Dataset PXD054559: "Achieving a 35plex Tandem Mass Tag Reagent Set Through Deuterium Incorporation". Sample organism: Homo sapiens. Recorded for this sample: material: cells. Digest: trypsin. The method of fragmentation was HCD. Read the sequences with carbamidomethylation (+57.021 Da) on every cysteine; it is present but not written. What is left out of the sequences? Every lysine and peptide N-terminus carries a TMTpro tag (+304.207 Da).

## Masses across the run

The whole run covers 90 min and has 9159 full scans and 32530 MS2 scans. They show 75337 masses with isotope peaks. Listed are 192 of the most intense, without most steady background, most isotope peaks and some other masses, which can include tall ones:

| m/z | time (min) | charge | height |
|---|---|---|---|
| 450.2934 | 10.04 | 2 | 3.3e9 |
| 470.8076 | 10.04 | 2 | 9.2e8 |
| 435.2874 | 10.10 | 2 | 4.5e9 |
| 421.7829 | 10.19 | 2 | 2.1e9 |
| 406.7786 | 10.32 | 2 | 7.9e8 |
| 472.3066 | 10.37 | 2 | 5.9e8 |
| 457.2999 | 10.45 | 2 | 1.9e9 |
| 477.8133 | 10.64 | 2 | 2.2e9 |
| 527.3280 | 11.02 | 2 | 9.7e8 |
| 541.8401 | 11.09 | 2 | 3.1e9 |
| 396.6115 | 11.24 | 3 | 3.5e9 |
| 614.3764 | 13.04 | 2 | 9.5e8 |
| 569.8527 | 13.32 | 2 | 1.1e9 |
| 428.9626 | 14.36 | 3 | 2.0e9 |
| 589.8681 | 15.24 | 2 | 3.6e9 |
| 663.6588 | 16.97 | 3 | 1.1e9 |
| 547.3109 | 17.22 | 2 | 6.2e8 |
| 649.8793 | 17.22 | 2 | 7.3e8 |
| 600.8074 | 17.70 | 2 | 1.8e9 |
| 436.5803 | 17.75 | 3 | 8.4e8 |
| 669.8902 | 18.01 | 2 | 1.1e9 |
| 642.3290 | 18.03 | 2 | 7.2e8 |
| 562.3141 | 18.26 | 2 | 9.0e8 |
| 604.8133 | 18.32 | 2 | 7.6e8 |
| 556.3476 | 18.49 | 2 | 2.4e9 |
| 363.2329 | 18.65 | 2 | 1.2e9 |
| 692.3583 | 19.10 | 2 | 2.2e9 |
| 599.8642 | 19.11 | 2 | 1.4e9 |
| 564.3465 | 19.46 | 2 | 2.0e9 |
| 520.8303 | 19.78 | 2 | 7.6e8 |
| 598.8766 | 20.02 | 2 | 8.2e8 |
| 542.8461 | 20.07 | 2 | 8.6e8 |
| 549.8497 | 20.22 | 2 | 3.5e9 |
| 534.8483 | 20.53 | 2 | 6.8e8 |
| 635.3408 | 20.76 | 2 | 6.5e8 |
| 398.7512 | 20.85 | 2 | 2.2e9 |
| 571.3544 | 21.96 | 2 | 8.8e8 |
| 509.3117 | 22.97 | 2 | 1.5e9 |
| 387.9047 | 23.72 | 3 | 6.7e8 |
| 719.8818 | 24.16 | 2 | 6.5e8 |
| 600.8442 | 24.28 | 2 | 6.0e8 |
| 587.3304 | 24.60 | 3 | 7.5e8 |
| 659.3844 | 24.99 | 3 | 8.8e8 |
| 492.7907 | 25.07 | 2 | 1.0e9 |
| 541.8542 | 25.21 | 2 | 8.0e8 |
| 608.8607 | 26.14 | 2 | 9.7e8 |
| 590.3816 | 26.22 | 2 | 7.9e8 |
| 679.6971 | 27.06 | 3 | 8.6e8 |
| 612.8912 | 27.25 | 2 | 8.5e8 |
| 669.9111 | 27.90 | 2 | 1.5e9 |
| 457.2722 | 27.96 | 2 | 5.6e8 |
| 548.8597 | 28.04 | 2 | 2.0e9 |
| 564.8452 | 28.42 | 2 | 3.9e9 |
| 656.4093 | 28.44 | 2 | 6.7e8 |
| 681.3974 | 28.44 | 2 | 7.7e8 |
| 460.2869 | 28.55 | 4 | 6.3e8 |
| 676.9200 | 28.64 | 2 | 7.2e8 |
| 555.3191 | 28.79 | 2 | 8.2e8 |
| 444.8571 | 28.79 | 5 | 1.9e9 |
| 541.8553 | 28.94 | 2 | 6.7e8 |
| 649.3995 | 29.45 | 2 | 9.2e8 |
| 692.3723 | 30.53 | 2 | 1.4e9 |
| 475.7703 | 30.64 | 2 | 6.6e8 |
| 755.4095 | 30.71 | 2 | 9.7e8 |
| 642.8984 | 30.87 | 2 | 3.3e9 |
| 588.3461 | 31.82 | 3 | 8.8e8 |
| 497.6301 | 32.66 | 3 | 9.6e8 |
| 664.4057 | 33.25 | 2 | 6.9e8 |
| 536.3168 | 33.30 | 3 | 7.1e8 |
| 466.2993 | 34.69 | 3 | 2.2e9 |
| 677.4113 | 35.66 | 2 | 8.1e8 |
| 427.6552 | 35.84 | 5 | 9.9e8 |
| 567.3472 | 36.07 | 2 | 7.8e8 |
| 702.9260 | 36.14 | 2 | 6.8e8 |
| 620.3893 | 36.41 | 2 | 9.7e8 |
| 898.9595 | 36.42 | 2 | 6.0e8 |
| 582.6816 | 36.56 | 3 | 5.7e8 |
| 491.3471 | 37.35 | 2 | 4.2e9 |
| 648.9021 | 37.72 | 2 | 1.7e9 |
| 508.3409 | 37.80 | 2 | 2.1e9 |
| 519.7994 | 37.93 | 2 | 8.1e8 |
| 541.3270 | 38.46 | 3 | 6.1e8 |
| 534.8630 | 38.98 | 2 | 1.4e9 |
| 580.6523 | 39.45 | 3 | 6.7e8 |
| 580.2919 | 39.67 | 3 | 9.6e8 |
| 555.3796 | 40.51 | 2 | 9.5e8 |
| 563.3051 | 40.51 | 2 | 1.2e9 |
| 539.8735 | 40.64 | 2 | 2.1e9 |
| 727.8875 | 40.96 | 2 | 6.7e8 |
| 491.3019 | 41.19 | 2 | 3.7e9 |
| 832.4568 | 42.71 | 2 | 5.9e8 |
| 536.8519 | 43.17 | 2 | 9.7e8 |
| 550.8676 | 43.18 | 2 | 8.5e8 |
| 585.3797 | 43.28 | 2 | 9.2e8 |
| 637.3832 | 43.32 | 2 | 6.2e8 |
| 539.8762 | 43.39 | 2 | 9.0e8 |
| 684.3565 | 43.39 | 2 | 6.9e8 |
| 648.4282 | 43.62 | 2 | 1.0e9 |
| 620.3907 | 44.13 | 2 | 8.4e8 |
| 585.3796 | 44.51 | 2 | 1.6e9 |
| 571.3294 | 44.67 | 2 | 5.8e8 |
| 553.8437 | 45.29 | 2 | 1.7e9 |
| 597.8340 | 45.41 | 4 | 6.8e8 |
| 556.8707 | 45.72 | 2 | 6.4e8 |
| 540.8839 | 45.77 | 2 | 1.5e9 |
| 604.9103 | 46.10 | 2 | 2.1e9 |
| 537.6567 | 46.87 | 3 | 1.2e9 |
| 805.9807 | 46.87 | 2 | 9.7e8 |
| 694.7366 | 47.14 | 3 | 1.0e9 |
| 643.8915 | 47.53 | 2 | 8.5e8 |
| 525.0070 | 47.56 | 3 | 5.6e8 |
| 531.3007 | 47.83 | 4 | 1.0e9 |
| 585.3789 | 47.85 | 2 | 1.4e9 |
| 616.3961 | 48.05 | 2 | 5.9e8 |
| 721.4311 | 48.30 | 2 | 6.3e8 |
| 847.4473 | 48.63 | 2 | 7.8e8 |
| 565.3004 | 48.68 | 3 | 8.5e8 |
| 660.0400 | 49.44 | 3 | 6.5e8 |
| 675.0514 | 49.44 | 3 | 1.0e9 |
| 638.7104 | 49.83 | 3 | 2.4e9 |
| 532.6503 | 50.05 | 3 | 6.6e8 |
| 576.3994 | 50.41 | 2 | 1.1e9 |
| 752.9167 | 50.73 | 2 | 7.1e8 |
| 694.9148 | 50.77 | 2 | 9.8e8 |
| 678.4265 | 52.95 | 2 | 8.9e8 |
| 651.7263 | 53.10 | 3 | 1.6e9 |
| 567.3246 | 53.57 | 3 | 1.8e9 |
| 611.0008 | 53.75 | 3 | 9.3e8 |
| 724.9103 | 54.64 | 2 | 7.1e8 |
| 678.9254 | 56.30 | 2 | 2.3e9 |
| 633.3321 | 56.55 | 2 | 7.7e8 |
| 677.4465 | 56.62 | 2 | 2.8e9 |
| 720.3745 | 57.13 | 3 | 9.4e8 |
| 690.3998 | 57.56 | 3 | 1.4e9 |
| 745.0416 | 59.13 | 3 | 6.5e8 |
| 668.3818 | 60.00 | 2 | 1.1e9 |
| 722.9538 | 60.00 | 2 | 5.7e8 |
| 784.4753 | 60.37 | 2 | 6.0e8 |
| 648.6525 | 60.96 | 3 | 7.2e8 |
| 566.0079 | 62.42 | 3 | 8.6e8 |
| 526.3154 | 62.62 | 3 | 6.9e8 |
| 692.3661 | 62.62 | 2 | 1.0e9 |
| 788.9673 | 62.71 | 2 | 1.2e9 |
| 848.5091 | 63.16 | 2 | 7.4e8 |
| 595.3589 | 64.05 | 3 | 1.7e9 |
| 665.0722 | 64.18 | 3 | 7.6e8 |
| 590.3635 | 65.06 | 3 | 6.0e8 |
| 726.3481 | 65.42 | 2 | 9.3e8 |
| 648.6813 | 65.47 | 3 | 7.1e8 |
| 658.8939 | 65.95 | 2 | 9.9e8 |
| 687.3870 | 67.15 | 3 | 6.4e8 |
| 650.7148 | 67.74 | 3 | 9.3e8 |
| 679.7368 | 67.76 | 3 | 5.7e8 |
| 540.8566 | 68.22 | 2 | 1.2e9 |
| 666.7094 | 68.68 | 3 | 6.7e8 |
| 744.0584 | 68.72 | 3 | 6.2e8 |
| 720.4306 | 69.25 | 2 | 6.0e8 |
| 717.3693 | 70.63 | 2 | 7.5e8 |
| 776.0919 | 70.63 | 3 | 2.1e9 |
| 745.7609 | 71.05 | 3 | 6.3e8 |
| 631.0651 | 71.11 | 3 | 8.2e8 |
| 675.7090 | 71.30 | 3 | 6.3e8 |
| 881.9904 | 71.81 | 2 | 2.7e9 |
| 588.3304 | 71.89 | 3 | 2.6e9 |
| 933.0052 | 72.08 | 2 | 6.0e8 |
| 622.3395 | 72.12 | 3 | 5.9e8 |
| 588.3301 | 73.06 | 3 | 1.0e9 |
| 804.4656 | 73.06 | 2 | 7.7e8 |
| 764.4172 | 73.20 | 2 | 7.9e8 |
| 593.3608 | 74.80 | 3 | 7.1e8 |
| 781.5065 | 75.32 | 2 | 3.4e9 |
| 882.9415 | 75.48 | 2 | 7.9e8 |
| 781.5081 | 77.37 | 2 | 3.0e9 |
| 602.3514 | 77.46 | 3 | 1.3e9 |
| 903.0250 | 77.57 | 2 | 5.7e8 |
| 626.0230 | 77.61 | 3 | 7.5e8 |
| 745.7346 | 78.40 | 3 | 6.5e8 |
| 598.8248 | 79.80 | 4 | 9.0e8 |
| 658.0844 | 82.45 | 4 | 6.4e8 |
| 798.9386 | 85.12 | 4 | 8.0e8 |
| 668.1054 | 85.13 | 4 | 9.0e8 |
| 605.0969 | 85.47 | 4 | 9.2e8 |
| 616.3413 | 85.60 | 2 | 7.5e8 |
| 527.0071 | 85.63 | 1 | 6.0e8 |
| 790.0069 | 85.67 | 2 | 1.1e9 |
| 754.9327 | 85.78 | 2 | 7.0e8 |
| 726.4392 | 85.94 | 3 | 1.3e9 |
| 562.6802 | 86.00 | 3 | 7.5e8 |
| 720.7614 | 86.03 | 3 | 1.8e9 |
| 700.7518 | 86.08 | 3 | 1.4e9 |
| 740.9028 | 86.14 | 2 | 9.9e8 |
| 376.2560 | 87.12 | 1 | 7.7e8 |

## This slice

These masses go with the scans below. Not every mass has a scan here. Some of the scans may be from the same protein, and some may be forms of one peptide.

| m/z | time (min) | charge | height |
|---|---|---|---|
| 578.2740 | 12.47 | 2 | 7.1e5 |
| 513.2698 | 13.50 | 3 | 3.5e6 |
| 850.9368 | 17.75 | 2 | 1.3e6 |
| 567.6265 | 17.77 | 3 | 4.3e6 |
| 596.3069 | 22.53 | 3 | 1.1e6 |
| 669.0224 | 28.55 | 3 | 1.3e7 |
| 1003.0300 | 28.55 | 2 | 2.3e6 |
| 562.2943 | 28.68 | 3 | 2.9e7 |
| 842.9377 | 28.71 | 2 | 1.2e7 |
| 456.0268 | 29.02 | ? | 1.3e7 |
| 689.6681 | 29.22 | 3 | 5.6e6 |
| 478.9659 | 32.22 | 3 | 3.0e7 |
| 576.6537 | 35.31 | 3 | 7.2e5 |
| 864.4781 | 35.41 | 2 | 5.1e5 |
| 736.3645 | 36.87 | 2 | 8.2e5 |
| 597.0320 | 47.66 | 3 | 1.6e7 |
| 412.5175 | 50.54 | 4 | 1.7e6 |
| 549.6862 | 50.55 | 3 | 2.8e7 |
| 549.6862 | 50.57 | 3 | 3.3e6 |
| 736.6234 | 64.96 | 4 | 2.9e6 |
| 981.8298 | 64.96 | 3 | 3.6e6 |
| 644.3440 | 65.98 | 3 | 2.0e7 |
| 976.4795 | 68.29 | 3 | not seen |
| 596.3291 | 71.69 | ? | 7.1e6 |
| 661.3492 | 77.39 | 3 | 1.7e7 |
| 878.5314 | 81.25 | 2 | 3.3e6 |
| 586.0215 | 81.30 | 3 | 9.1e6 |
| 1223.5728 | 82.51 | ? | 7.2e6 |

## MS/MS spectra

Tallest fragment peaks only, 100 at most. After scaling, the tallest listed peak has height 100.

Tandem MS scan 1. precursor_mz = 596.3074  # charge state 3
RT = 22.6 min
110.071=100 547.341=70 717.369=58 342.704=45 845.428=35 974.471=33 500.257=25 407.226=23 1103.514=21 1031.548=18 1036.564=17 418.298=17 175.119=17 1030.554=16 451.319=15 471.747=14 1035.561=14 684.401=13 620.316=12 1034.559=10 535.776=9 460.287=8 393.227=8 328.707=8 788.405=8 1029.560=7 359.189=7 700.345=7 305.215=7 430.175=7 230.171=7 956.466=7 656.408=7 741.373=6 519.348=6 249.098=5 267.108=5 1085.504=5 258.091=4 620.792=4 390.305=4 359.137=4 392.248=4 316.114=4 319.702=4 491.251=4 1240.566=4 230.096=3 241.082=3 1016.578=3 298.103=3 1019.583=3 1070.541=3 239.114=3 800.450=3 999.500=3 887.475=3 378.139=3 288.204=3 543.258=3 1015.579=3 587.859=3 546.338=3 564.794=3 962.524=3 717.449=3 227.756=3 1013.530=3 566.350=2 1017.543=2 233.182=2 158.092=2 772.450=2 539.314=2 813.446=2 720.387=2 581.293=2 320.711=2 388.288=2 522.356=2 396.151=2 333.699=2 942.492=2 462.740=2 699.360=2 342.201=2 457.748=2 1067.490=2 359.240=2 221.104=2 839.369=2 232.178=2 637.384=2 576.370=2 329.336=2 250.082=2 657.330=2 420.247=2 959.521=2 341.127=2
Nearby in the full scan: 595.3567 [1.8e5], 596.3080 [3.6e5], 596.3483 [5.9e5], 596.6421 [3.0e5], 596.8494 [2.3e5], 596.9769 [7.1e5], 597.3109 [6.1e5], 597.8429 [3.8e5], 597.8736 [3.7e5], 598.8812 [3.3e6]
Ranked matches: {"LEHEEGAPCTAIR": "99%"}
Source protein: Cyclin-dependent kinase 16 (CDK16, Q00536) (or a close relative)
Ion assignments: 175.119 -> y1, 288.204 -> y2, 359.240 -> y3, 460.287 -> y4, 620.316 -> y5, 717.369 -> y6, 359.189 -> y6²⁺, 788.405 -> y7, 845.428 -> y8, 974.471 -> y9, 1103.514 -> y10, 1240.566 -> y11, 620.792 -> y11²⁺, 418.298 -> b1, 547.341 -> b2, 684.401 -> b3, 342.704 -> b3²⁺, 813.446 -> b4, 407.226 -> b4²⁺, 942.492 -> b5, 471.747 -> b5²⁺, 999.500 -> b6, 500.257 -> b6²⁺, 1070.541 -> b7, 535.776 -> b7²⁺, 158.092 -> y1-NH3, 699.360 -> y6-H2O, 700.345 -> y6-NH3, 956.466 -> y9-H2O, 1085.504 -> y10-H2O, 543.258 -> y10-H2O²⁺, 333.699 -> b3-H2O²⁺, 462.740 -> b5-H2O²⁺, 491.251 -> b6-H2O²⁺, 390.305 -> a1, 519.348 -> a2, 656.408 -> a3, 230.096 -> int PC-CO, 239.114 -> int EH-CO, 249.098 -> int EH-H2O, 258.091 -> int PC, 267.108 -> int EH, 298.103 -> int EEG-H2O, 316.114 -> int EEG, 341.127 -> int PCT-H2O, 359.137 -> int PCT, 378.139 -> int EHE-H2O, 396.151 -> int EHE, 430.175 -> int APCT, 110.071 -> imm H, 305.215 -> intact tag

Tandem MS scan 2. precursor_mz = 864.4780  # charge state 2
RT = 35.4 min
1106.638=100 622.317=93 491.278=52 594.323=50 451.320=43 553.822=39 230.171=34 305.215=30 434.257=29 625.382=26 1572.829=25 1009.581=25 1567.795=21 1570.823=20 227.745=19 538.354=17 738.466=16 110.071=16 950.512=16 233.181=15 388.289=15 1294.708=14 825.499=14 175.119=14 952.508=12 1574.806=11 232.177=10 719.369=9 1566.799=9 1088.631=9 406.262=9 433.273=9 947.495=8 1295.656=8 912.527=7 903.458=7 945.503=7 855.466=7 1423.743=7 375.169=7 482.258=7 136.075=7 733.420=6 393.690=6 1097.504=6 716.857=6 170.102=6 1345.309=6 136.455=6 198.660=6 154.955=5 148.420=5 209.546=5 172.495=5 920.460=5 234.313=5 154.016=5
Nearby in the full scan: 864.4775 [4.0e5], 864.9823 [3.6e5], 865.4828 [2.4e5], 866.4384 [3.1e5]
Ranked matches: {"EGMPPSSLSSK": "99%"}
Source protein: RAB11-binding protein RELCH (RELCH, Q9P260)
Ion assignments: 451.320 -> y1, 538.354 -> y2, 625.382 -> y3, 738.466 -> y4, 825.499 -> y5, 912.527 -> y6, 1009.581 -> y7, 1106.638 -> y8, 553.822 -> y8²⁺, 1294.708 -> y10, 434.257 -> b1, 491.278 -> b2, 622.317 -> b3, 719.369 -> b4, 903.458 -> b6, 1088.631 -> y8-H2O, 406.262 -> a1, 594.323 -> a3, 855.466 -> precursor-H2O²⁺, 482.258 -> int PPSSL, 305.215 -> intact tag

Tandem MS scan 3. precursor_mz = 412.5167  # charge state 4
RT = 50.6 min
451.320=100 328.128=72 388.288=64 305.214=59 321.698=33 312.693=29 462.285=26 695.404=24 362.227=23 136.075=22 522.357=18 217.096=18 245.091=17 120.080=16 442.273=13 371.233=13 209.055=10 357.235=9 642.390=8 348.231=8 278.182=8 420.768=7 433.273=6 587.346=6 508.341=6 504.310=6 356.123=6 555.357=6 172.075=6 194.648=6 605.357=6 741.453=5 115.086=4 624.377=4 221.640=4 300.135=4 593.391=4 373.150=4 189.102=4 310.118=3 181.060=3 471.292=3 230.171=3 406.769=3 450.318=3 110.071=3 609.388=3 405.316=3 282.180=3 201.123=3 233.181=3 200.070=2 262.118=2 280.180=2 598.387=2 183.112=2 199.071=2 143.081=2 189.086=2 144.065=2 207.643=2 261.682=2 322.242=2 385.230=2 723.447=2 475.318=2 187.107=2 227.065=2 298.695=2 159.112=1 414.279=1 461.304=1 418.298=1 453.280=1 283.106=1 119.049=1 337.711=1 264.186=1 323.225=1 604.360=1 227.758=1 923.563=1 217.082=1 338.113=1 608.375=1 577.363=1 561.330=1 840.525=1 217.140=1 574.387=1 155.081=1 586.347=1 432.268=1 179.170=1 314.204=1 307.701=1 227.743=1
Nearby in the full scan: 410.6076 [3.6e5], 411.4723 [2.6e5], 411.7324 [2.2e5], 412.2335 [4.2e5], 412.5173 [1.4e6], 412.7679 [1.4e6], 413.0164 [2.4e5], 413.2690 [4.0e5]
Ranked matches: {"HLSVVTLAAK": "99%"}
Source protein: COP9 signalosome complex subunit 7a (COPS7A, Q9UBW8)
Ion assignments: 451.320 -> y1, 522.357 -> y2, 261.682 -> y2²⁺, 593.391 -> y3, 442.273 -> b1, 221.640 -> b1²⁺, 555.357 -> b2, 278.182 -> b2²⁺, 642.390 -> b3, 321.698 -> b3²⁺, 741.453 -> b4, 371.233 -> b4²⁺, 840.525 -> b5, 420.768 -> b5²⁺, 471.292 -> b6²⁺, 624.377 -> b3-H2O, 312.693 -> b3-H2O²⁺, 723.447 -> b4-H2O, 362.227 -> b4-H2O²⁺, 923.563 -> b6-H2O, 462.285 -> b6-H2O²⁺, 414.279 -> a1, 110.071 -> imm H, 305.214 -> intact tag

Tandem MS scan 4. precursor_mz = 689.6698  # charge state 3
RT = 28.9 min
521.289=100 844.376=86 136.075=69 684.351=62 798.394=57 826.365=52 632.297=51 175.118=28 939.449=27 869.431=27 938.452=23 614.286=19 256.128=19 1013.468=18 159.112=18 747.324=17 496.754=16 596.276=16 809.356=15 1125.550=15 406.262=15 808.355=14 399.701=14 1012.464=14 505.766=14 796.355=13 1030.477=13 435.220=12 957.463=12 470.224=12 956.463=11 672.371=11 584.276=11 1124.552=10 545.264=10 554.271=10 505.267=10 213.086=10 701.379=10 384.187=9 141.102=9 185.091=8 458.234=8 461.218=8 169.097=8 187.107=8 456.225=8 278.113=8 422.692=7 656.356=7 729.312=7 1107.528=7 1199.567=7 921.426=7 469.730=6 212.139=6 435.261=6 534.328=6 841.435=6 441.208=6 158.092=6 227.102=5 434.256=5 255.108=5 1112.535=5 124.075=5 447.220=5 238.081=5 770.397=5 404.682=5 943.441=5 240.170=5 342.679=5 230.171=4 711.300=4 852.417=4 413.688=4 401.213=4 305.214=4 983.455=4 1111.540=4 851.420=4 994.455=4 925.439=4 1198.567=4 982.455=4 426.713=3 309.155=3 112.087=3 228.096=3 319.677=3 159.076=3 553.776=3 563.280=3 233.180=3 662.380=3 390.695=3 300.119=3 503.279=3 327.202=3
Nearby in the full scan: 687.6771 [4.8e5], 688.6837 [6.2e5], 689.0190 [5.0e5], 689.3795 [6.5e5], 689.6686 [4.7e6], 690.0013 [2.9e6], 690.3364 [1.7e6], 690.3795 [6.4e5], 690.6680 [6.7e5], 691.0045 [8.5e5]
Ranked matches: {"TDYNASVS[-18.0106]VPDSSGPER": "55%", "TDYNAS[-18.0106]VSVPDSSGPER": "20%", "TDYNASVSVPD[-18.0106]SSGPER": "10%", "none of these": "15%"}
Positional isomers that this scan does not fully resolve.
Source protein: Heterogeneous nuclear ribonucleoprotein K (HNRNPK, P61978)
Ion assignments (best match): 175.118 -> y1, 401.213 -> y3, 458.234 -> y4, 545.264 -> y5, 632.297 -> y6, 747.324 -> y7, 844.376 -> y8, 422.692 -> y8²⁺, 943.441 -> y9, 1012.464 -> y10, 1111.540 -> y11, 1198.567 -> y12, 406.262 -> b1, 521.289 -> b2, 684.351 -> b3, 798.394 -> b4, 869.431 -> b5, 956.463 -> b6, 1124.552 -> b8, 158.092 -> y1-NH3, 384.187 -> y3-NH3, 441.208 -> y4-NH3, 614.286 -> y6-H2O, 729.312 -> y7-H2O, 826.365 -> y8-H2O, 413.688 -> y8-H2O²⁺, 925.439 -> y9-H2O, 994.455 -> y10-H2O, 503.279 -> b2-H2O, 851.420 -> b5-H2O, 938.452 -> b6-H2O, 1107.528 -> b8-NH3, 656.356 -> a3, 770.397 -> a4, 841.435 -> a5, 141.102 -> int VS[-18.0106]-CO, 159.076 -> int AS, 159.112 -> int SV-CO, 169.097 -> int VS[-18.0106], 185.091 -> int PD-CO, 187.107 -> int SV, 213.086 -> int PD, 227.102 -> int PE, 256.128 -> int SVS[-18.0106], 278.113 -> int YN, 300.119 -> int PDS, 112.087 -> imm R-NH3, 136.075 -> imm Y, 305.214 -> intact tag, 939.449 -> b6-H2O M+1, 957.463 -> b6 M+1, 1112.535 -> y11 M+1

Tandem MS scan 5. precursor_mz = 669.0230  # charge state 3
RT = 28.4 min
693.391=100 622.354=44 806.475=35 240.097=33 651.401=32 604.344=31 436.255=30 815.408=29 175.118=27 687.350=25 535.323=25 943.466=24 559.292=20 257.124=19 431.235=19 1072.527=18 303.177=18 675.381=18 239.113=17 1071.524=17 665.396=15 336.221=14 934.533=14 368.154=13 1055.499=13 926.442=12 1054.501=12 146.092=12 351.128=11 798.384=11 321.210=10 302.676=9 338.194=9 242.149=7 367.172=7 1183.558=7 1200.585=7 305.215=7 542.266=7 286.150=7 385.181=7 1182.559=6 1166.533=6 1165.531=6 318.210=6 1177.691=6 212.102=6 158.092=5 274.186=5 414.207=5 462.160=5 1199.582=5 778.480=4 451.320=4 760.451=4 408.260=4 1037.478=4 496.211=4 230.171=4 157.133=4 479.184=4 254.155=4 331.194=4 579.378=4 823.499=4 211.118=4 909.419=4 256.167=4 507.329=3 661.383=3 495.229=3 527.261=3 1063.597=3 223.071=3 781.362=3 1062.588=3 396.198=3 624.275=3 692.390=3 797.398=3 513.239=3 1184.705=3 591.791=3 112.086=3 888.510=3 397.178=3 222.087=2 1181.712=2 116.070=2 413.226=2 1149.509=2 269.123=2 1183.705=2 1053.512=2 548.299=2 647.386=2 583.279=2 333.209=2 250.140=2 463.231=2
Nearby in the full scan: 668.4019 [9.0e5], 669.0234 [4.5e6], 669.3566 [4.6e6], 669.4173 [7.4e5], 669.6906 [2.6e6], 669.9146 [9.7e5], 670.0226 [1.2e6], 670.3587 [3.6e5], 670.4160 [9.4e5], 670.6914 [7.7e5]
Ranked matches: {"MVSALQQQQQQQQR": "99%"}
Source protein: Trinucleotide repeat-containing gene 6B protein (TNRC6B, Q9UPQ9)
Ion assignments: 175.118 -> y1, 303.177 -> y2, 431.235 -> y3, 559.292 -> y4, 687.350 -> y5, 815.408 -> y6, 943.466 -> y7, 1071.524 -> y8, 1199.582 -> y9, 436.255 -> b1, 535.323 -> b2, 622.354 -> b3, 693.391 -> b4, 806.475 -> b5, 934.533 -> b6, 1062.588 -> b7, 158.092 -> y1-NH3, 286.150 -> y2-NH3, 413.226 -> y3-H2O, 414.207 -> y3-NH3, 542.266 -> y4-NH3, 798.384 -> y6-NH3, 926.442 -> y7-NH3, 1054.501 -> y8-NH3, 1182.559 -> y9-NH3, 604.344 -> b3-H2O, 675.381 -> b4-H2O, 408.260 -> a1, 507.329 -> a2, 665.396 -> a4, 778.480 -> a5, 242.149 -> int LQ, 257.124 -> int QQ, 385.181 -> int QQQ, 513.239 -> int QQQQ, 112.086 -> imm R-NH3, 305.215 -> intact tag, 1055.499 -> y8-NH3 M+1, 1063.597 -> b7 M+1, 1072.527 -> y8 M+1, 1183.558 -> y9-NH3 M+1

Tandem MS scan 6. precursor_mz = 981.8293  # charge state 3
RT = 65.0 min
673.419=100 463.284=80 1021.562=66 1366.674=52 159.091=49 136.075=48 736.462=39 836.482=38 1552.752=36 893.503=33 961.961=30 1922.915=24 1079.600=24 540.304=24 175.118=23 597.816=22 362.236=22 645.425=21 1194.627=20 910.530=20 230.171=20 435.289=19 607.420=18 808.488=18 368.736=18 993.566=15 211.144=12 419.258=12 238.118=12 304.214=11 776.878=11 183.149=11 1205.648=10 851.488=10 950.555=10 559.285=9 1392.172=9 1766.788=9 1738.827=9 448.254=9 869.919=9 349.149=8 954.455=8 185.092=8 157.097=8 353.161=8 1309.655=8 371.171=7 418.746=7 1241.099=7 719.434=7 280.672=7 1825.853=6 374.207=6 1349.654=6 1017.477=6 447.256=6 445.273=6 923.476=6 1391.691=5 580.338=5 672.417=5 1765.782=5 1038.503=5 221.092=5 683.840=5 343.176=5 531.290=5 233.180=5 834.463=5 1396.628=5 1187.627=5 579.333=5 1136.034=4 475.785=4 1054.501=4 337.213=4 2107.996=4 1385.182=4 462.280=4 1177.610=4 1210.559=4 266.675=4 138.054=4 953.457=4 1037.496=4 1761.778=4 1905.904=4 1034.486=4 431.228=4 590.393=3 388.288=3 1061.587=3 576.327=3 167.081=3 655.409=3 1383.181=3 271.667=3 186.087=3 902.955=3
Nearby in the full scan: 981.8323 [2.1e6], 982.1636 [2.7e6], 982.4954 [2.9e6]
Ranked matches: {"GTPLYGQPSWWGDDEVDEKR": "99%"}
Source protein: Centrosomal protein of 170 kDa (CEP170, Q5SW79)
Ion assignments: 175.118 -> y1, 607.420 -> y2, 304.214 -> y2²⁺, 736.462 -> y3, 368.736 -> y3²⁺, 851.488 -> y4, 950.555 -> y5, 475.785 -> y5²⁺, 1079.600 -> y6, 540.304 -> y6²⁺, 1194.627 -> y7, 597.816 -> y7²⁺, 1309.655 -> y8, 1366.674 -> y9, 683.840 -> y9²⁺, 1552.752 -> y10, 776.878 -> y10²⁺, 1738.827 -> y11, 869.919 -> y11²⁺, 1825.853 -> y12, 1922.915 -> y13, 961.961 -> y13²⁺, 2107.996 -> y15, 1054.501 -> y15²⁺, 1136.034 -> y16²⁺, 1241.099 -> y18²⁺, 362.236 -> b1, 463.284 -> b2, 673.419 -> b4, 836.482 -> b5, 893.503 -> b6, 1021.562 -> b7, 1205.648 -> b9, 1385.182 -> b19²⁺, 590.393 -> y2-NH3, 719.434 -> y3-NH3, 834.463 -> y4-NH3, 1061.587 -> y6-H2O, 1177.610 -> y7-NH3, 1349.654 -> y9-NH3, 1905.904 -> y13-NH3, 953.457 -> y13-NH3²⁺, 1017.477 -> y14-NH3²⁺, 445.273 -> b2-H2O, 655.409 -> b4-H2O, 1187.627 -> b9-H2O, 435.289 -> a2, 645.425 -> a4, 808.488 -> a5, 993.566 -> a7, 157.097 -> int PS-CO, 167.081 -> int PS-H2O, 183.149 -> int PL-CO, 185.092 -> int PS, 186.087 -> int GQ, 211.144 -> int PL, 221.092 -> int YG, 349.149 -> int YGQ, 353.161 -> int PSW-H2O, 371.171 -> int PSW, 374.207 -> int PLY, 431.228 -> int PLYG, 559.285 -> int PLYGQ, 136.075 -> imm Y, 159.091 -> imm W

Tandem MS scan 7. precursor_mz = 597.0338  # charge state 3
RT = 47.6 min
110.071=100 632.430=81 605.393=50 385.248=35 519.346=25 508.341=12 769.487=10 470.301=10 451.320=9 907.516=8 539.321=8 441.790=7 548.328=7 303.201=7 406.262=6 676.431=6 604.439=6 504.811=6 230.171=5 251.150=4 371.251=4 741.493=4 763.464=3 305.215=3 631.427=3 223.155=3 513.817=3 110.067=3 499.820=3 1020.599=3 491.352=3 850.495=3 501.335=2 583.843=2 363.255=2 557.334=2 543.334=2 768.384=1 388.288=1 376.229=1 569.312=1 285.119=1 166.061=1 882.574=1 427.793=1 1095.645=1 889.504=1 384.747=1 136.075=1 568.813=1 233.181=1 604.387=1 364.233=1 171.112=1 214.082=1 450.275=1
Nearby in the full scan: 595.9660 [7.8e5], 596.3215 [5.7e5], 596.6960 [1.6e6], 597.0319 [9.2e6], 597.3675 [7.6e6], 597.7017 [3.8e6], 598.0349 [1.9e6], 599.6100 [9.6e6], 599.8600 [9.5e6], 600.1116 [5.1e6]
Ranked matches: {"TLLHLGSSAPGK": "99%"}
Source protein: Centrosomal protein of 170 kDa (CEP170, Q5SW79)
Ion assignments: 451.320 -> y1, 508.341 -> y2, 605.393 -> y3, 303.201 -> y3²⁺, 676.431 -> y4, 763.464 -> y5, 850.495 -> y6, 907.516 -> y7, 1020.599 -> y8, 406.262 -> b1, 519.346 -> b2, 632.430 -> b3, 769.487 -> b4, 385.248 -> b4²⁺, 882.574 -> b5, 441.790 -> b5²⁺, 470.301 -> b6²⁺, 513.817 -> b7²⁺, 557.334 -> b8²⁺, 889.504 -> y7-H2O, 501.335 -> b2-H2O, 504.811 -> b7-H2O²⁺, 1095.645 -> b8-H2O, 548.328 -> b8-H2O²⁺, 583.843 -> b9-H2O²⁺, 491.352 -> a2, 604.439 -> a3, 741.493 -> a4, 171.112 -> int LG, 223.155 -> int LH-CO, 251.150 -> int LH, 364.233 -> int LLH, 110.071 -> imm H, 305.215 -> intact tag

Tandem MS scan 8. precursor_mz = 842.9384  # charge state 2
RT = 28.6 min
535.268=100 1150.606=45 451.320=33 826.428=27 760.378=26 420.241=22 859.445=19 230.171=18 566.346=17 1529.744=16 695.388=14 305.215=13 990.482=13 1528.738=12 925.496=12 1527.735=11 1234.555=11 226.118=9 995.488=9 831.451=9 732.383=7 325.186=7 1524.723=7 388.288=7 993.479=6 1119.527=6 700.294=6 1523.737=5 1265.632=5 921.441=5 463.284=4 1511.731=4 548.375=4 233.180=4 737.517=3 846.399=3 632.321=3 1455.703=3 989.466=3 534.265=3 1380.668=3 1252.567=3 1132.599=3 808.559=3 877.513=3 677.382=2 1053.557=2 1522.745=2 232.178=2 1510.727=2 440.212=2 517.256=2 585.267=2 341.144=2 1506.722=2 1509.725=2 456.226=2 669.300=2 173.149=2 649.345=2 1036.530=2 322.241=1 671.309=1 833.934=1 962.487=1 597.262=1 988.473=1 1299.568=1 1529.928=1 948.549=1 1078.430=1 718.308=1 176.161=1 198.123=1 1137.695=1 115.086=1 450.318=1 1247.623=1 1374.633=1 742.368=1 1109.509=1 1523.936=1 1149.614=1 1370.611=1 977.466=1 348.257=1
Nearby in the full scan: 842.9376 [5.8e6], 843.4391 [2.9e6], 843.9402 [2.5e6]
Ranked matches: {"DDPQVMEDK": "99%"}
Source protein: Proline-rich protein 3 (PRR3, P79522)
Ion assignments: 451.320 -> y1, 566.346 -> y2, 695.388 -> y3, 826.428 -> y4, 925.496 -> y5, 1053.557 -> y6, 1150.606 -> y7, 1265.632 -> y8, 420.241 -> b1, 535.268 -> b2, 632.321 -> b3, 760.378 -> b4, 859.445 -> b5, 990.482 -> b6, 1119.527 -> b7, 1234.555 -> b8, 677.382 -> y3-H2O, 1036.530 -> y6-NH3, 1132.599 -> y7-H2O, 1247.623 -> y8-H2O, 517.256 -> b2-H2O, 742.368 -> b4-H2O, 732.383 -> a4, 831.451 -> a5, 962.487 -> a6, 833.934 -> precursor-H2O²⁺, 198.123 -> int PQ-CO, 226.118 -> int PQ, 325.186 -> int PQV, 341.144 -> int DPQ, 440.212 -> int DPQV, 456.226 -> int PQVM, 585.267 -> int PQVME, 700.294 -> int PQVMED, 305.215 -> intact tag

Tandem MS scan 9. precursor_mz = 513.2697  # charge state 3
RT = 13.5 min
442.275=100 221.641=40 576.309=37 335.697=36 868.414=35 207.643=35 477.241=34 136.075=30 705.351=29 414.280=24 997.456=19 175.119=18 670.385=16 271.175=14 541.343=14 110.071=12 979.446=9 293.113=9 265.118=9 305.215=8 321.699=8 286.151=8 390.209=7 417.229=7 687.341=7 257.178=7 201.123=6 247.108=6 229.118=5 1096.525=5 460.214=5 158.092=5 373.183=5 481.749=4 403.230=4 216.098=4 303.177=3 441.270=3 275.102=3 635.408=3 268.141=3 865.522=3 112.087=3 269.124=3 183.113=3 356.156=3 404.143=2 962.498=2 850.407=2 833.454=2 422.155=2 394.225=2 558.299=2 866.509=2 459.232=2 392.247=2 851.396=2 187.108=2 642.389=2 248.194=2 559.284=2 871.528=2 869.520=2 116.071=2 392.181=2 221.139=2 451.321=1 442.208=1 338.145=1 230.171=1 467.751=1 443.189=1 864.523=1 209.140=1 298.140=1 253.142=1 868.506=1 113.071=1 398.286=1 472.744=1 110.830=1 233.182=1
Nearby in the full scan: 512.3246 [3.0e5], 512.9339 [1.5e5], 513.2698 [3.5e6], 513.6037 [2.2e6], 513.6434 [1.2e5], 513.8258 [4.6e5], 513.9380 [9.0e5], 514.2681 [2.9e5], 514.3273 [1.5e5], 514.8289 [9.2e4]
Ranked matches: {"HVEYEVSSQR": "99%"}
Source protein: Sorting nexin-8 (SNX8, Q9Y5X2)
Ion assignments: 175.119 -> y1, 303.177 -> y2, 390.209 -> y3, 477.241 -> y4, 576.309 -> y5, 705.351 -> y6, 868.414 -> y7, 997.456 -> y8, 1096.525 -> y9, 442.275 -> b1, 221.641 -> b1²⁺, 541.343 -> b2, 271.175 -> b2²⁺, 670.385 -> b3, 335.697 -> b3²⁺, 833.454 -> b4, 417.229 -> b4²⁺, 962.498 -> b5, 481.749 -> b5²⁺, 158.092 -> y1-NH3, 286.151 -> y2-NH3, 373.183 -> y3-NH3, 459.232 -> y4-H2O, 460.214 -> y4-NH3, 558.299 -> y5-H2O, 559.284 -> y5-NH3, 687.341 -> y6-H2O, 850.407 -> y7-H2O, 851.396 -> y7-NH3, 979.446 -> y8-H2O, 472.744 -> b5-H2O²⁺, 414.280 -> a1, 642.389 -> a3, 187.108 -> int VS, 201.123 -> int VE-CO, 216.098 -> int SQ, 229.118 -> int VE, 265.118 -> int EY-CO, 275.102 -> int EY-H2O, 293.113 -> int EY, 392.181 -> int VEY, 404.143 -> int EYE-H2O, 422.155 -> int EYE, 110.071 -> imm H, 112.087 -> imm R-NH3, 136.075 -> imm Y, 305.215 -> intact tag

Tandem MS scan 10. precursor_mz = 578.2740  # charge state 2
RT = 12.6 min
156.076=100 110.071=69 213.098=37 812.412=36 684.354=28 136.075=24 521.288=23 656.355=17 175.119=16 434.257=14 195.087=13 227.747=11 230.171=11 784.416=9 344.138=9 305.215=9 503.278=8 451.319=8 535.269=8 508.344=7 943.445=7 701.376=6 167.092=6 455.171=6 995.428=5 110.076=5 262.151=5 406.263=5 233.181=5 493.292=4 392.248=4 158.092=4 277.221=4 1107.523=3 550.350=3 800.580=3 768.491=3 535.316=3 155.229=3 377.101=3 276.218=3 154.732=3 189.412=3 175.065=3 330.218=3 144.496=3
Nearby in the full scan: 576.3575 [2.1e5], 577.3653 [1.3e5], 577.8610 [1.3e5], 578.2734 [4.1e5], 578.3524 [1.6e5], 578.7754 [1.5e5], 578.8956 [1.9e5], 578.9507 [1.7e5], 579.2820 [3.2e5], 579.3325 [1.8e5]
Ranked matches: {"ESYQMGH": "99%"}
Source protein: Disintegrin and metalloproteinase domain-containing protein 10 (ADAM10, O14672)
Ion assignments: 156.076 -> y1, 213.098 -> y2, 344.138 -> y3, 434.257 -> b1, 521.288 -> b2, 684.354 -> b3, 812.412 -> b4, 943.445 -> b5, 195.087 -> y2-H2O, 455.171 -> y4-NH3, 503.278 -> b2-H2O, 406.263 -> a1, 493.292 -> a2, 656.355 -> a3, 784.416 -> a4, 110.071 -> imm H, 136.075 -> imm Y, 305.215 -> intact tag

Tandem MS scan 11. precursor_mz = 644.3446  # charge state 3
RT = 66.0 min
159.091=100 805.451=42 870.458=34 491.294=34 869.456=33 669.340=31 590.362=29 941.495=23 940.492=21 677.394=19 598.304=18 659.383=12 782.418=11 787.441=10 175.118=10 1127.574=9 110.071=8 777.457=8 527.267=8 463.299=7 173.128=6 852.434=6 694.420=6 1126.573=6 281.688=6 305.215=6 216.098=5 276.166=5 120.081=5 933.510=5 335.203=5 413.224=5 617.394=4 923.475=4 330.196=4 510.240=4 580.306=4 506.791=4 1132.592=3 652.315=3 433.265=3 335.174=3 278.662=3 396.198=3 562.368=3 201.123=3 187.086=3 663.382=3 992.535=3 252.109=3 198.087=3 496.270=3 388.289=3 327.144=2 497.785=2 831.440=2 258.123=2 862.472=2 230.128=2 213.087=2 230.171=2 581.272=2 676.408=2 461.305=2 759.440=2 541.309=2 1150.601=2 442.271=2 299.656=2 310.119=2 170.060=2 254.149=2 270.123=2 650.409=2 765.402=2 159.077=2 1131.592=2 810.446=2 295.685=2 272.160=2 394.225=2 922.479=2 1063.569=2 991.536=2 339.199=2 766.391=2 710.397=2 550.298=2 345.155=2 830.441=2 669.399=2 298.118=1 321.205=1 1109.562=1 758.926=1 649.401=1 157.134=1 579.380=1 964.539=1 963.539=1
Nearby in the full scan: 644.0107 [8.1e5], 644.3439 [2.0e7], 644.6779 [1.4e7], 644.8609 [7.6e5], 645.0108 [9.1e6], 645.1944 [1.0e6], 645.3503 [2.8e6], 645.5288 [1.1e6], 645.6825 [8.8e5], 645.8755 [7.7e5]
Ranked matches: {"WVSQWASLAANHTR": "99%"}
Source protein: Centrosomal protein of 170 kDa (CEP170, Q5SW79)
Ion assignments: 175.118 -> y1, 276.166 -> y2, 413.224 -> y3, 527.267 -> y4, 598.304 -> y5, 299.656 -> y5²⁺, 669.340 -> y6, 335.174 -> y6²⁺, 782.418 -> y7, 869.456 -> y8, 940.492 -> y9, 1126.573 -> y10, 491.294 -> b1, 590.362 -> b2, 677.394 -> b3, 805.451 -> b4, 991.536 -> b5, 396.198 -> y3-NH3, 510.240 -> y4-NH3, 581.272 -> y5-NH3, 652.315 -> y6-NH3, 765.402 -> y7-NH3, 852.434 -> y8-NH3, 922.479 -> y9-H2O, 923.475 -> y9-NH3, 659.383 -> b3-H2O, 787.441 -> b4-H2O, 1131.592 -> b7-H2O, 463.299 -> a1, 562.368 -> a2, 649.401 -> a3, 777.457 -> a4, 963.539 -> a5, 159.077 -> int AS, 173.128 -> int SL-CO, 198.087 -> int SQ-H2O, 201.123 -> int SL, 216.098 -> int SQ, 230.128 -> int WA-CO, 252.109 -> int NH, 254.149 -> int ASL-H2O, 258.123 -> int WA, 272.160 -> int ASL, 327.144 -> int WAS-H2O, 345.155 -> int WAS, 110.071 -> imm H, 159.091 -> imm W, 305.215 -> intact tag, 870.458 -> y8 M+1, 941.495 -> y9 M+1, 964.539 -> a5 M+1
Likely also present: NMLFSGTNIAAGK/3 at m/z 644.70, with 550.298 -> b2, 579.380 -> y3, 650.409 -> y4, 663.382 -> b3, 810.446 -> b4

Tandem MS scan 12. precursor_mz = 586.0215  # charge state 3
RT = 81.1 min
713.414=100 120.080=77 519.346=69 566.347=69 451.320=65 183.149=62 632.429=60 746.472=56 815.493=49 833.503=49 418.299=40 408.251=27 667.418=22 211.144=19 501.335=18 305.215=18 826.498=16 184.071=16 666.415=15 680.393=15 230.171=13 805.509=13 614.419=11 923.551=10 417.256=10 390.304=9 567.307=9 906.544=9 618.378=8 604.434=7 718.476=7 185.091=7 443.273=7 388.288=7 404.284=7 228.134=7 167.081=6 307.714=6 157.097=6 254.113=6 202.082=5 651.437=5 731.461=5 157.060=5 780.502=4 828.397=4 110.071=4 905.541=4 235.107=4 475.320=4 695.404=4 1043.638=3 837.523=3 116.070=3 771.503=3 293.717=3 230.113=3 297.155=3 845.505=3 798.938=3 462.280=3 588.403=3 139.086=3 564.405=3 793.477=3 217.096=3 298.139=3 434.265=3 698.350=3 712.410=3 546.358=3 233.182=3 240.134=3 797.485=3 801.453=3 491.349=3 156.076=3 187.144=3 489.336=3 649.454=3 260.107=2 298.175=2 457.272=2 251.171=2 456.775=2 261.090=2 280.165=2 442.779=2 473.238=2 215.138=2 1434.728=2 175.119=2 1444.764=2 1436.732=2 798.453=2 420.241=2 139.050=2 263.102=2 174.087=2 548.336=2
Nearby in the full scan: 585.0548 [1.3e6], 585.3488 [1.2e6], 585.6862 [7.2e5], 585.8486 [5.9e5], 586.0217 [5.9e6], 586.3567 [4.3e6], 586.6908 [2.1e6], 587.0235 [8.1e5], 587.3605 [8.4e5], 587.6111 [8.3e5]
Ranked matches: {"LTLNSPIFDK": "99%"}
Source protein: Cyclin-dependent kinase 16 (CDK16, Q00536)
Ion assignments: 451.320 -> y1, 566.347 -> y2, 713.414 -> y3, 826.498 -> y4, 923.551 -> y5, 462.280 -> y5²⁺, 418.299 -> b1, 519.346 -> b2, 632.429 -> b3, 746.472 -> b4, 833.503 -> b5, 1043.638 -> b7, 548.336 -> y2-H2O, 695.404 -> y3-H2O, 905.541 -> y5-H2O, 501.335 -> b2-H2O, 614.419 -> b3-H2O, 815.493 -> b5-H2O, 390.304 -> a1, 491.349 -> a2, 604.434 -> a3, 718.476 -> a4, 805.509 -> a5, 157.097 -> int SP-CO, 167.081 -> int SP-H2O, 174.087 -> int NS-CO, 183.149 -> int PI-CO, 184.071 -> int NS-H2O, 185.091 -> int SP, 187.144 -> int TL-CO, 202.082 -> int NS, 211.144 -> int PI, 215.138 -> int TL, 228.134 -> int LN, 235.107 -> int FD-CO, 263.102 -> int FD, 280.165 -> int SPI-H2O, 298.175 -> int SPI, 473.238 -> int PIFD, 120.080 -> imm F, 305.215 -> intact tag

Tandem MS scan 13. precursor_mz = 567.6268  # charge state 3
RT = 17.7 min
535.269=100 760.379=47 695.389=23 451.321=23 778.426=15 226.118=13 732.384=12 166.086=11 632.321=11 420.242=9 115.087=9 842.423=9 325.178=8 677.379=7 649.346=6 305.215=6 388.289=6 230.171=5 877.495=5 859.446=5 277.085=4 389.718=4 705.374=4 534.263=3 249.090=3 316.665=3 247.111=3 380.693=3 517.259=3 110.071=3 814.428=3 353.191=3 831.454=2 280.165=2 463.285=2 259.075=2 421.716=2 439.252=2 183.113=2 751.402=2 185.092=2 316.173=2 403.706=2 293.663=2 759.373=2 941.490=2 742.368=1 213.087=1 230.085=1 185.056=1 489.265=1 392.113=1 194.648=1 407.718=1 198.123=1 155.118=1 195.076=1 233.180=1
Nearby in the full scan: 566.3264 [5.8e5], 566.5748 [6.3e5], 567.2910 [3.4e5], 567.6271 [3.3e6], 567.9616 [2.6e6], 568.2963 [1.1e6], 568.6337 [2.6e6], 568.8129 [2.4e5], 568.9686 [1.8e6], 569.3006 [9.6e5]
Compared with scan 8, the neutral mass is about 16.00 Da heavier. Shared peaks include that scan's b1, b2, b3, b4, b5, y1 and y3. Moved by the same mass: that scan's y4 to 842.423, y5 to 941.490.
Ranked matches: {"DDPQVM[+15.9949]EDK": "99%"}
Source protein: Proline-rich protein 3 (PRR3, P79522)
Ion assignments: 451.321 -> y1, 695.389 -> y3, 842.423 -> y4, 421.716 -> y4²⁺, 941.490 -> y5, 420.242 -> b1, 535.269 -> b2, 632.321 -> b3, 760.379 -> b4, 859.446 -> b5, 677.379 -> y3-H2O, 778.426 -> y4-CH4SO, 389.718 -> y4-CH4SO²⁺, 877.495 -> y5-CH4SO, 517.259 -> b2-H2O, 742.368 -> b4-H2O, 732.384 -> a4, 831.454 -> a5, 185.092 -> int DP-CO, 198.123 -> int PQ-CO, 213.087 -> int DP, 226.118 -> int PQ, 247.111 -> int VM[+15.9949], 249.090 -> int M[+15.9949]E-CO, 259.075 -> int M[+15.9949]E-H2O, 277.085 -> int M[+15.9949]E, 392.113 -> int M[+15.9949]ED, 305.215 -> intact tag

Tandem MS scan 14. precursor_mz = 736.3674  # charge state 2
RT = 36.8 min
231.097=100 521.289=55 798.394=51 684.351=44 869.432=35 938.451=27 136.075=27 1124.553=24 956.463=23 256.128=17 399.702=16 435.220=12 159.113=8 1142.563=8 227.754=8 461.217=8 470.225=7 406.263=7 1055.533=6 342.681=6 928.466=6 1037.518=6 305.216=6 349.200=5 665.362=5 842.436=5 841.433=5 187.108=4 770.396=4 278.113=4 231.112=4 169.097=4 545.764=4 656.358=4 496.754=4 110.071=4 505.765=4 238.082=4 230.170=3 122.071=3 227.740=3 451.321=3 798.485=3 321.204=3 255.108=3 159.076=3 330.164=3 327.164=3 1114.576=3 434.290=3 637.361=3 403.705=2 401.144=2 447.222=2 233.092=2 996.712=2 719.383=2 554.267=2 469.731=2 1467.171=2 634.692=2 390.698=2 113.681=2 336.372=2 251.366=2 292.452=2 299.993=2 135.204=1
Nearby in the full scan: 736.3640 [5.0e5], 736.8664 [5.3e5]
Ranked matches: {"TDYNASVSVPD": "99%"}
Source protein: Heterogeneous nuclear ribonucleoprotein K (HNRNPK, P61978)
Ion assignments: 231.097 -> y2, 330.164 -> y3, 406.263 -> b1, 521.289 -> b2, 684.351 -> b3, 798.394 -> b4, 869.432 -> b5, 956.463 -> b6, 1055.533 -> b7, 1142.563 -> b8, 938.451 -> b6-H2O, 1037.518 -> b7-H2O, 1124.553 -> b8-H2O, 656.358 -> a3, 770.396 -> a4, 841.433 -> a5, 928.466 -> a6, 1114.576 -> a8, 159.076 -> int AS, 159.113 -> int SV-CO, 169.097 -> int SV-H2O, 187.108 -> int SV, 278.113 -> int YN, 136.075 -> imm Y, 305.216 -> intact tag, 842.436 -> a5 M+1

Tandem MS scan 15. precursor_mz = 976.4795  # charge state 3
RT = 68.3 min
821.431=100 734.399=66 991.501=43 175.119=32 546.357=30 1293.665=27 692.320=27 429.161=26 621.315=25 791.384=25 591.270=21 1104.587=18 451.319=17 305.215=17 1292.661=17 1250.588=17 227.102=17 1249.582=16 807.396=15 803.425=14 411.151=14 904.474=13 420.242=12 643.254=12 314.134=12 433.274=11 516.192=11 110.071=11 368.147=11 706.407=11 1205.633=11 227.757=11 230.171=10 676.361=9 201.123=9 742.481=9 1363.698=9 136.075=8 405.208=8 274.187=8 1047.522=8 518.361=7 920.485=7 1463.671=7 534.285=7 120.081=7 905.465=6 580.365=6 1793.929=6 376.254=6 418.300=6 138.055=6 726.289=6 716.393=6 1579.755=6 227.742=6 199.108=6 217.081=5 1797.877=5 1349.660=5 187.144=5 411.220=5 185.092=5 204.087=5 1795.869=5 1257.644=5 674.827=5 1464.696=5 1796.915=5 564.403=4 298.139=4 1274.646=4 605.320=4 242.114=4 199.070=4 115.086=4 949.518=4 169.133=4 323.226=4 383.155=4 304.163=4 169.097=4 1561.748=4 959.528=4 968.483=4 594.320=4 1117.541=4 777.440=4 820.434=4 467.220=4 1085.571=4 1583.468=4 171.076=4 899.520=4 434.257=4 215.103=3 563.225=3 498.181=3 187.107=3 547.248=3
Ranked matches: {"DNSISPESDVDTASTISLVTGETER": "99%"}
Source protein: Centrosomal protein of 170 kDa (CEP170, Q5SW79)
Ion assignments: 175.119 -> y1, 304.163 -> y2, 405.208 -> y3, 591.270 -> y5, 692.320 -> y6, 791.384 -> y7, 904.474 -> y8, 991.501 -> y9, 1104.587 -> y10, 1205.633 -> y11, 1292.661 -> y12, 1363.698 -> y13, 1579.755 -> y15, 420.242 -> b1, 534.285 -> b2, 621.315 -> b3, 734.399 -> b4, 821.431 -> b5, 1047.522 -> b7, 1249.582 -> b9, 1463.671 -> b11, 594.320 -> y11-H2O²⁺, 1274.646 -> y12-H2O, 1561.748 -> y15-H2O, 716.393 -> b4-H2O, 803.425 -> b5-H2O, 1117.541 -> b8-NH3, 706.407 -> a4, 185.092 -> int SP, 187.107 -> int DV-CO, 199.070 -> int ES-H2O, 199.108 -> int PE-CO, 201.123 -> int SI, 215.103 -> int DV, 217.081 -> int ES, 227.102 -> int PE, 314.134 -> int SPE, 429.161 -> int PESD, 643.254 -> int PESDVD, 305.215 -> intact tag, 1250.588 -> b9 M+1

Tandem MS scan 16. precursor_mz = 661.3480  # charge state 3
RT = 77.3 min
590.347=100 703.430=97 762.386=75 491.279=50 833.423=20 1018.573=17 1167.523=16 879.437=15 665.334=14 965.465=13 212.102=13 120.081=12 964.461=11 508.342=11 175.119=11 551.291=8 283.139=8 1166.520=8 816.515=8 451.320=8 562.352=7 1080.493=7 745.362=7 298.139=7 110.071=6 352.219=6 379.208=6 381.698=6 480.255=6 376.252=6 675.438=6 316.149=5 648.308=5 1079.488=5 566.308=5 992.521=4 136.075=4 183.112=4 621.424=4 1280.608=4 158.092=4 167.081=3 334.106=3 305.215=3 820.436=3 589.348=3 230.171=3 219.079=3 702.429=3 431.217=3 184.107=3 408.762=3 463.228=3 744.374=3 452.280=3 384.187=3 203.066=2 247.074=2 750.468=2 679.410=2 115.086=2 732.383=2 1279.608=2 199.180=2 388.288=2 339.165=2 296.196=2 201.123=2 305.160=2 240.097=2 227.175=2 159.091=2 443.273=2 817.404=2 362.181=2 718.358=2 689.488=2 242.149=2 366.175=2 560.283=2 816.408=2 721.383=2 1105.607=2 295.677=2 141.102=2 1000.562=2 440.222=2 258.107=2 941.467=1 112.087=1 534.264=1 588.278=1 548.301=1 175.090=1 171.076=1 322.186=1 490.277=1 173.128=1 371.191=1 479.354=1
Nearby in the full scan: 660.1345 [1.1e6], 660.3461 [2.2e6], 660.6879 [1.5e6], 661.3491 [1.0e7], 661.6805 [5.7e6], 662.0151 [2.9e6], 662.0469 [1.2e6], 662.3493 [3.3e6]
Ranked matches: {"ADVILSDMAPNATGFR": "99%"}
Source protein: rRNA methyltransferase 2, mitochondrial (MRM2, Q9UI43)
Ion assignments: 175.119 -> y1, 322.186 -> y2, 379.208 -> y3, 480.255 -> y4, 551.291 -> y5, 665.334 -> y6, 762.386 -> y7, 381.698 -> y7²⁺, 833.423 -> y8, 964.461 -> y9, 1079.488 -> y10, 1166.520 -> y11, 1279.608 -> y12, 376.252 -> b1, 491.279 -> b2, 590.347 -> b3, 703.430 -> b4, 816.515 -> b5, 1018.573 -> b7, 158.092 -> y1-NH3, 305.160 -> y2-NH3, 362.181 -> y3-NH3, 463.228 -> y4-NH3, 534.264 -> y5-NH3, 648.308 -> y6-NH3, 744.374 -> y7-H2O, 745.362 -> y7-NH3, 816.408 -> y8-NH3, 1000.562 -> b7-H2O, 562.352 -> a3, 675.438 -> a4, 173.128 -> int LS-CO, 183.112 -> int LS-H2O, 184.107 -> int PN-CO, 199.180 -> int IL-CO, 201.123 -> int LS, 203.066 -> int SD, 212.102 -> int PN, 219.079 -> int DM-CO, 227.175 -> int IL, 247.074 -> int DM, 283.139 -> int APN, 298.139 -> int LSD-H2O, 316.149 -> int LSD, 334.106 -> int SDM, 384.187 -> int PNAT, 588.278 -> int PNATGF, 112.087 -> imm R-NH3, 120.081 -> imm F, 305.215 -> intact tag, 965.465 -> y9 M+1

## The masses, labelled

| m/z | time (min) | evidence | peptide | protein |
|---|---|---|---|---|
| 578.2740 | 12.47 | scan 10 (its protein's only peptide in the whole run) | ESYQMGH | ADAM10 (rests on one peptide) |
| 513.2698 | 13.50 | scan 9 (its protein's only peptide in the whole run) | HVEYEVSSQR | SNX8 (rests on one peptide) |
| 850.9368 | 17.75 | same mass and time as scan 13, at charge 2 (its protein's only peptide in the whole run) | DDPQVM[+15.9949]EDK | PRR3 (rests on one peptide) |
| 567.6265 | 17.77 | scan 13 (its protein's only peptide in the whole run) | DDPQVM[+15.9949]EDK | PRR3 (rests on one peptide) |
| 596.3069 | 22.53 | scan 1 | LEHEEGAPCTAIR | CDK16 (or a close relative) |
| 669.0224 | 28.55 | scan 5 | MVSALQQQQQQQQR | TNRC6B |
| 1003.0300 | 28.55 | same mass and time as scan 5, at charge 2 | MVSALQQQQQQQQR | TNRC6B |
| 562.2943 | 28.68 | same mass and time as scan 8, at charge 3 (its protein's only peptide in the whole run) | DDPQVMEDK | PRR3 (rests on one peptide) |
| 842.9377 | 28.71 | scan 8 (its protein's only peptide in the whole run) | DDPQVMEDK | PRR3 (rests on one peptide) |
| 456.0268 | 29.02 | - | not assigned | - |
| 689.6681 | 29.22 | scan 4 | TDYNASVS[-18.0106]VPDSSGPER (site uncertain) | HNRNPK |
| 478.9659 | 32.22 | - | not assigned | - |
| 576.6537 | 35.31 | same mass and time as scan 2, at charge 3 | EGMPPSSLSSK | RELCH |
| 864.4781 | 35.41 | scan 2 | EGMPPSSLSSK | RELCH |
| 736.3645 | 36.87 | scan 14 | TDYNASVSVPD | HNRNPK |
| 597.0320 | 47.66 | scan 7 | TLLHLGSSAPGK | CEP170 |
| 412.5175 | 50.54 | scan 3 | HLSVVTLAAK | COPS7A |
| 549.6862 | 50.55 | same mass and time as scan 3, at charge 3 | HLSVVTLAAK | COPS7A |
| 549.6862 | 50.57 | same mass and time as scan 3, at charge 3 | HLSVVTLAAK | COPS7A |
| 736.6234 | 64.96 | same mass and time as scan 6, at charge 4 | GTPLYGQPSWWGDDEVDEKR | CEP170 |
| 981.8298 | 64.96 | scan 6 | GTPLYGQPSWWGDDEVDEKR | CEP170 |
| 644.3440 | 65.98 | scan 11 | WVSQWASLAANHTR | CEP170 |
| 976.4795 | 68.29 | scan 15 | DNSISPESDVDTASTISLVTGETER | CEP170 |
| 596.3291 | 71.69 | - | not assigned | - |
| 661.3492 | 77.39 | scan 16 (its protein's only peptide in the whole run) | ADVILSDMAPNATGFR | MRM2 (rests on one peptide) |
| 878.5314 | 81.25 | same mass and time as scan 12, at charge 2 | LTLNSPIFDK | CDK16 |
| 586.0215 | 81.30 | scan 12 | LTLNSPIFDK | CDK16 |
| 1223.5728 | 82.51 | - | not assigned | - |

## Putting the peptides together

- Scans 1 and 12: 2 peptides of Cyclin-dependent kinase 16 (CDK16, Q00536). These scans cover residues 134-143 and 198-210 of its 496 residues. 1 of the peptides could also come from a close relative.
- Scans 4 and 14: 2 peptides of Heterogeneous nuclear ribonucleoprotein K (HNRNPK, P61978). These scans cover residues 70-86 of its 463 residues.
- Scans 6, 7, 11 and 15: 4 peptides of Centrosomal protein of 170 kDa (CEP170, Q5SW79). These scans cover residues 173-192, 583-596, 718-729 and 926-950 of its 1584 residues.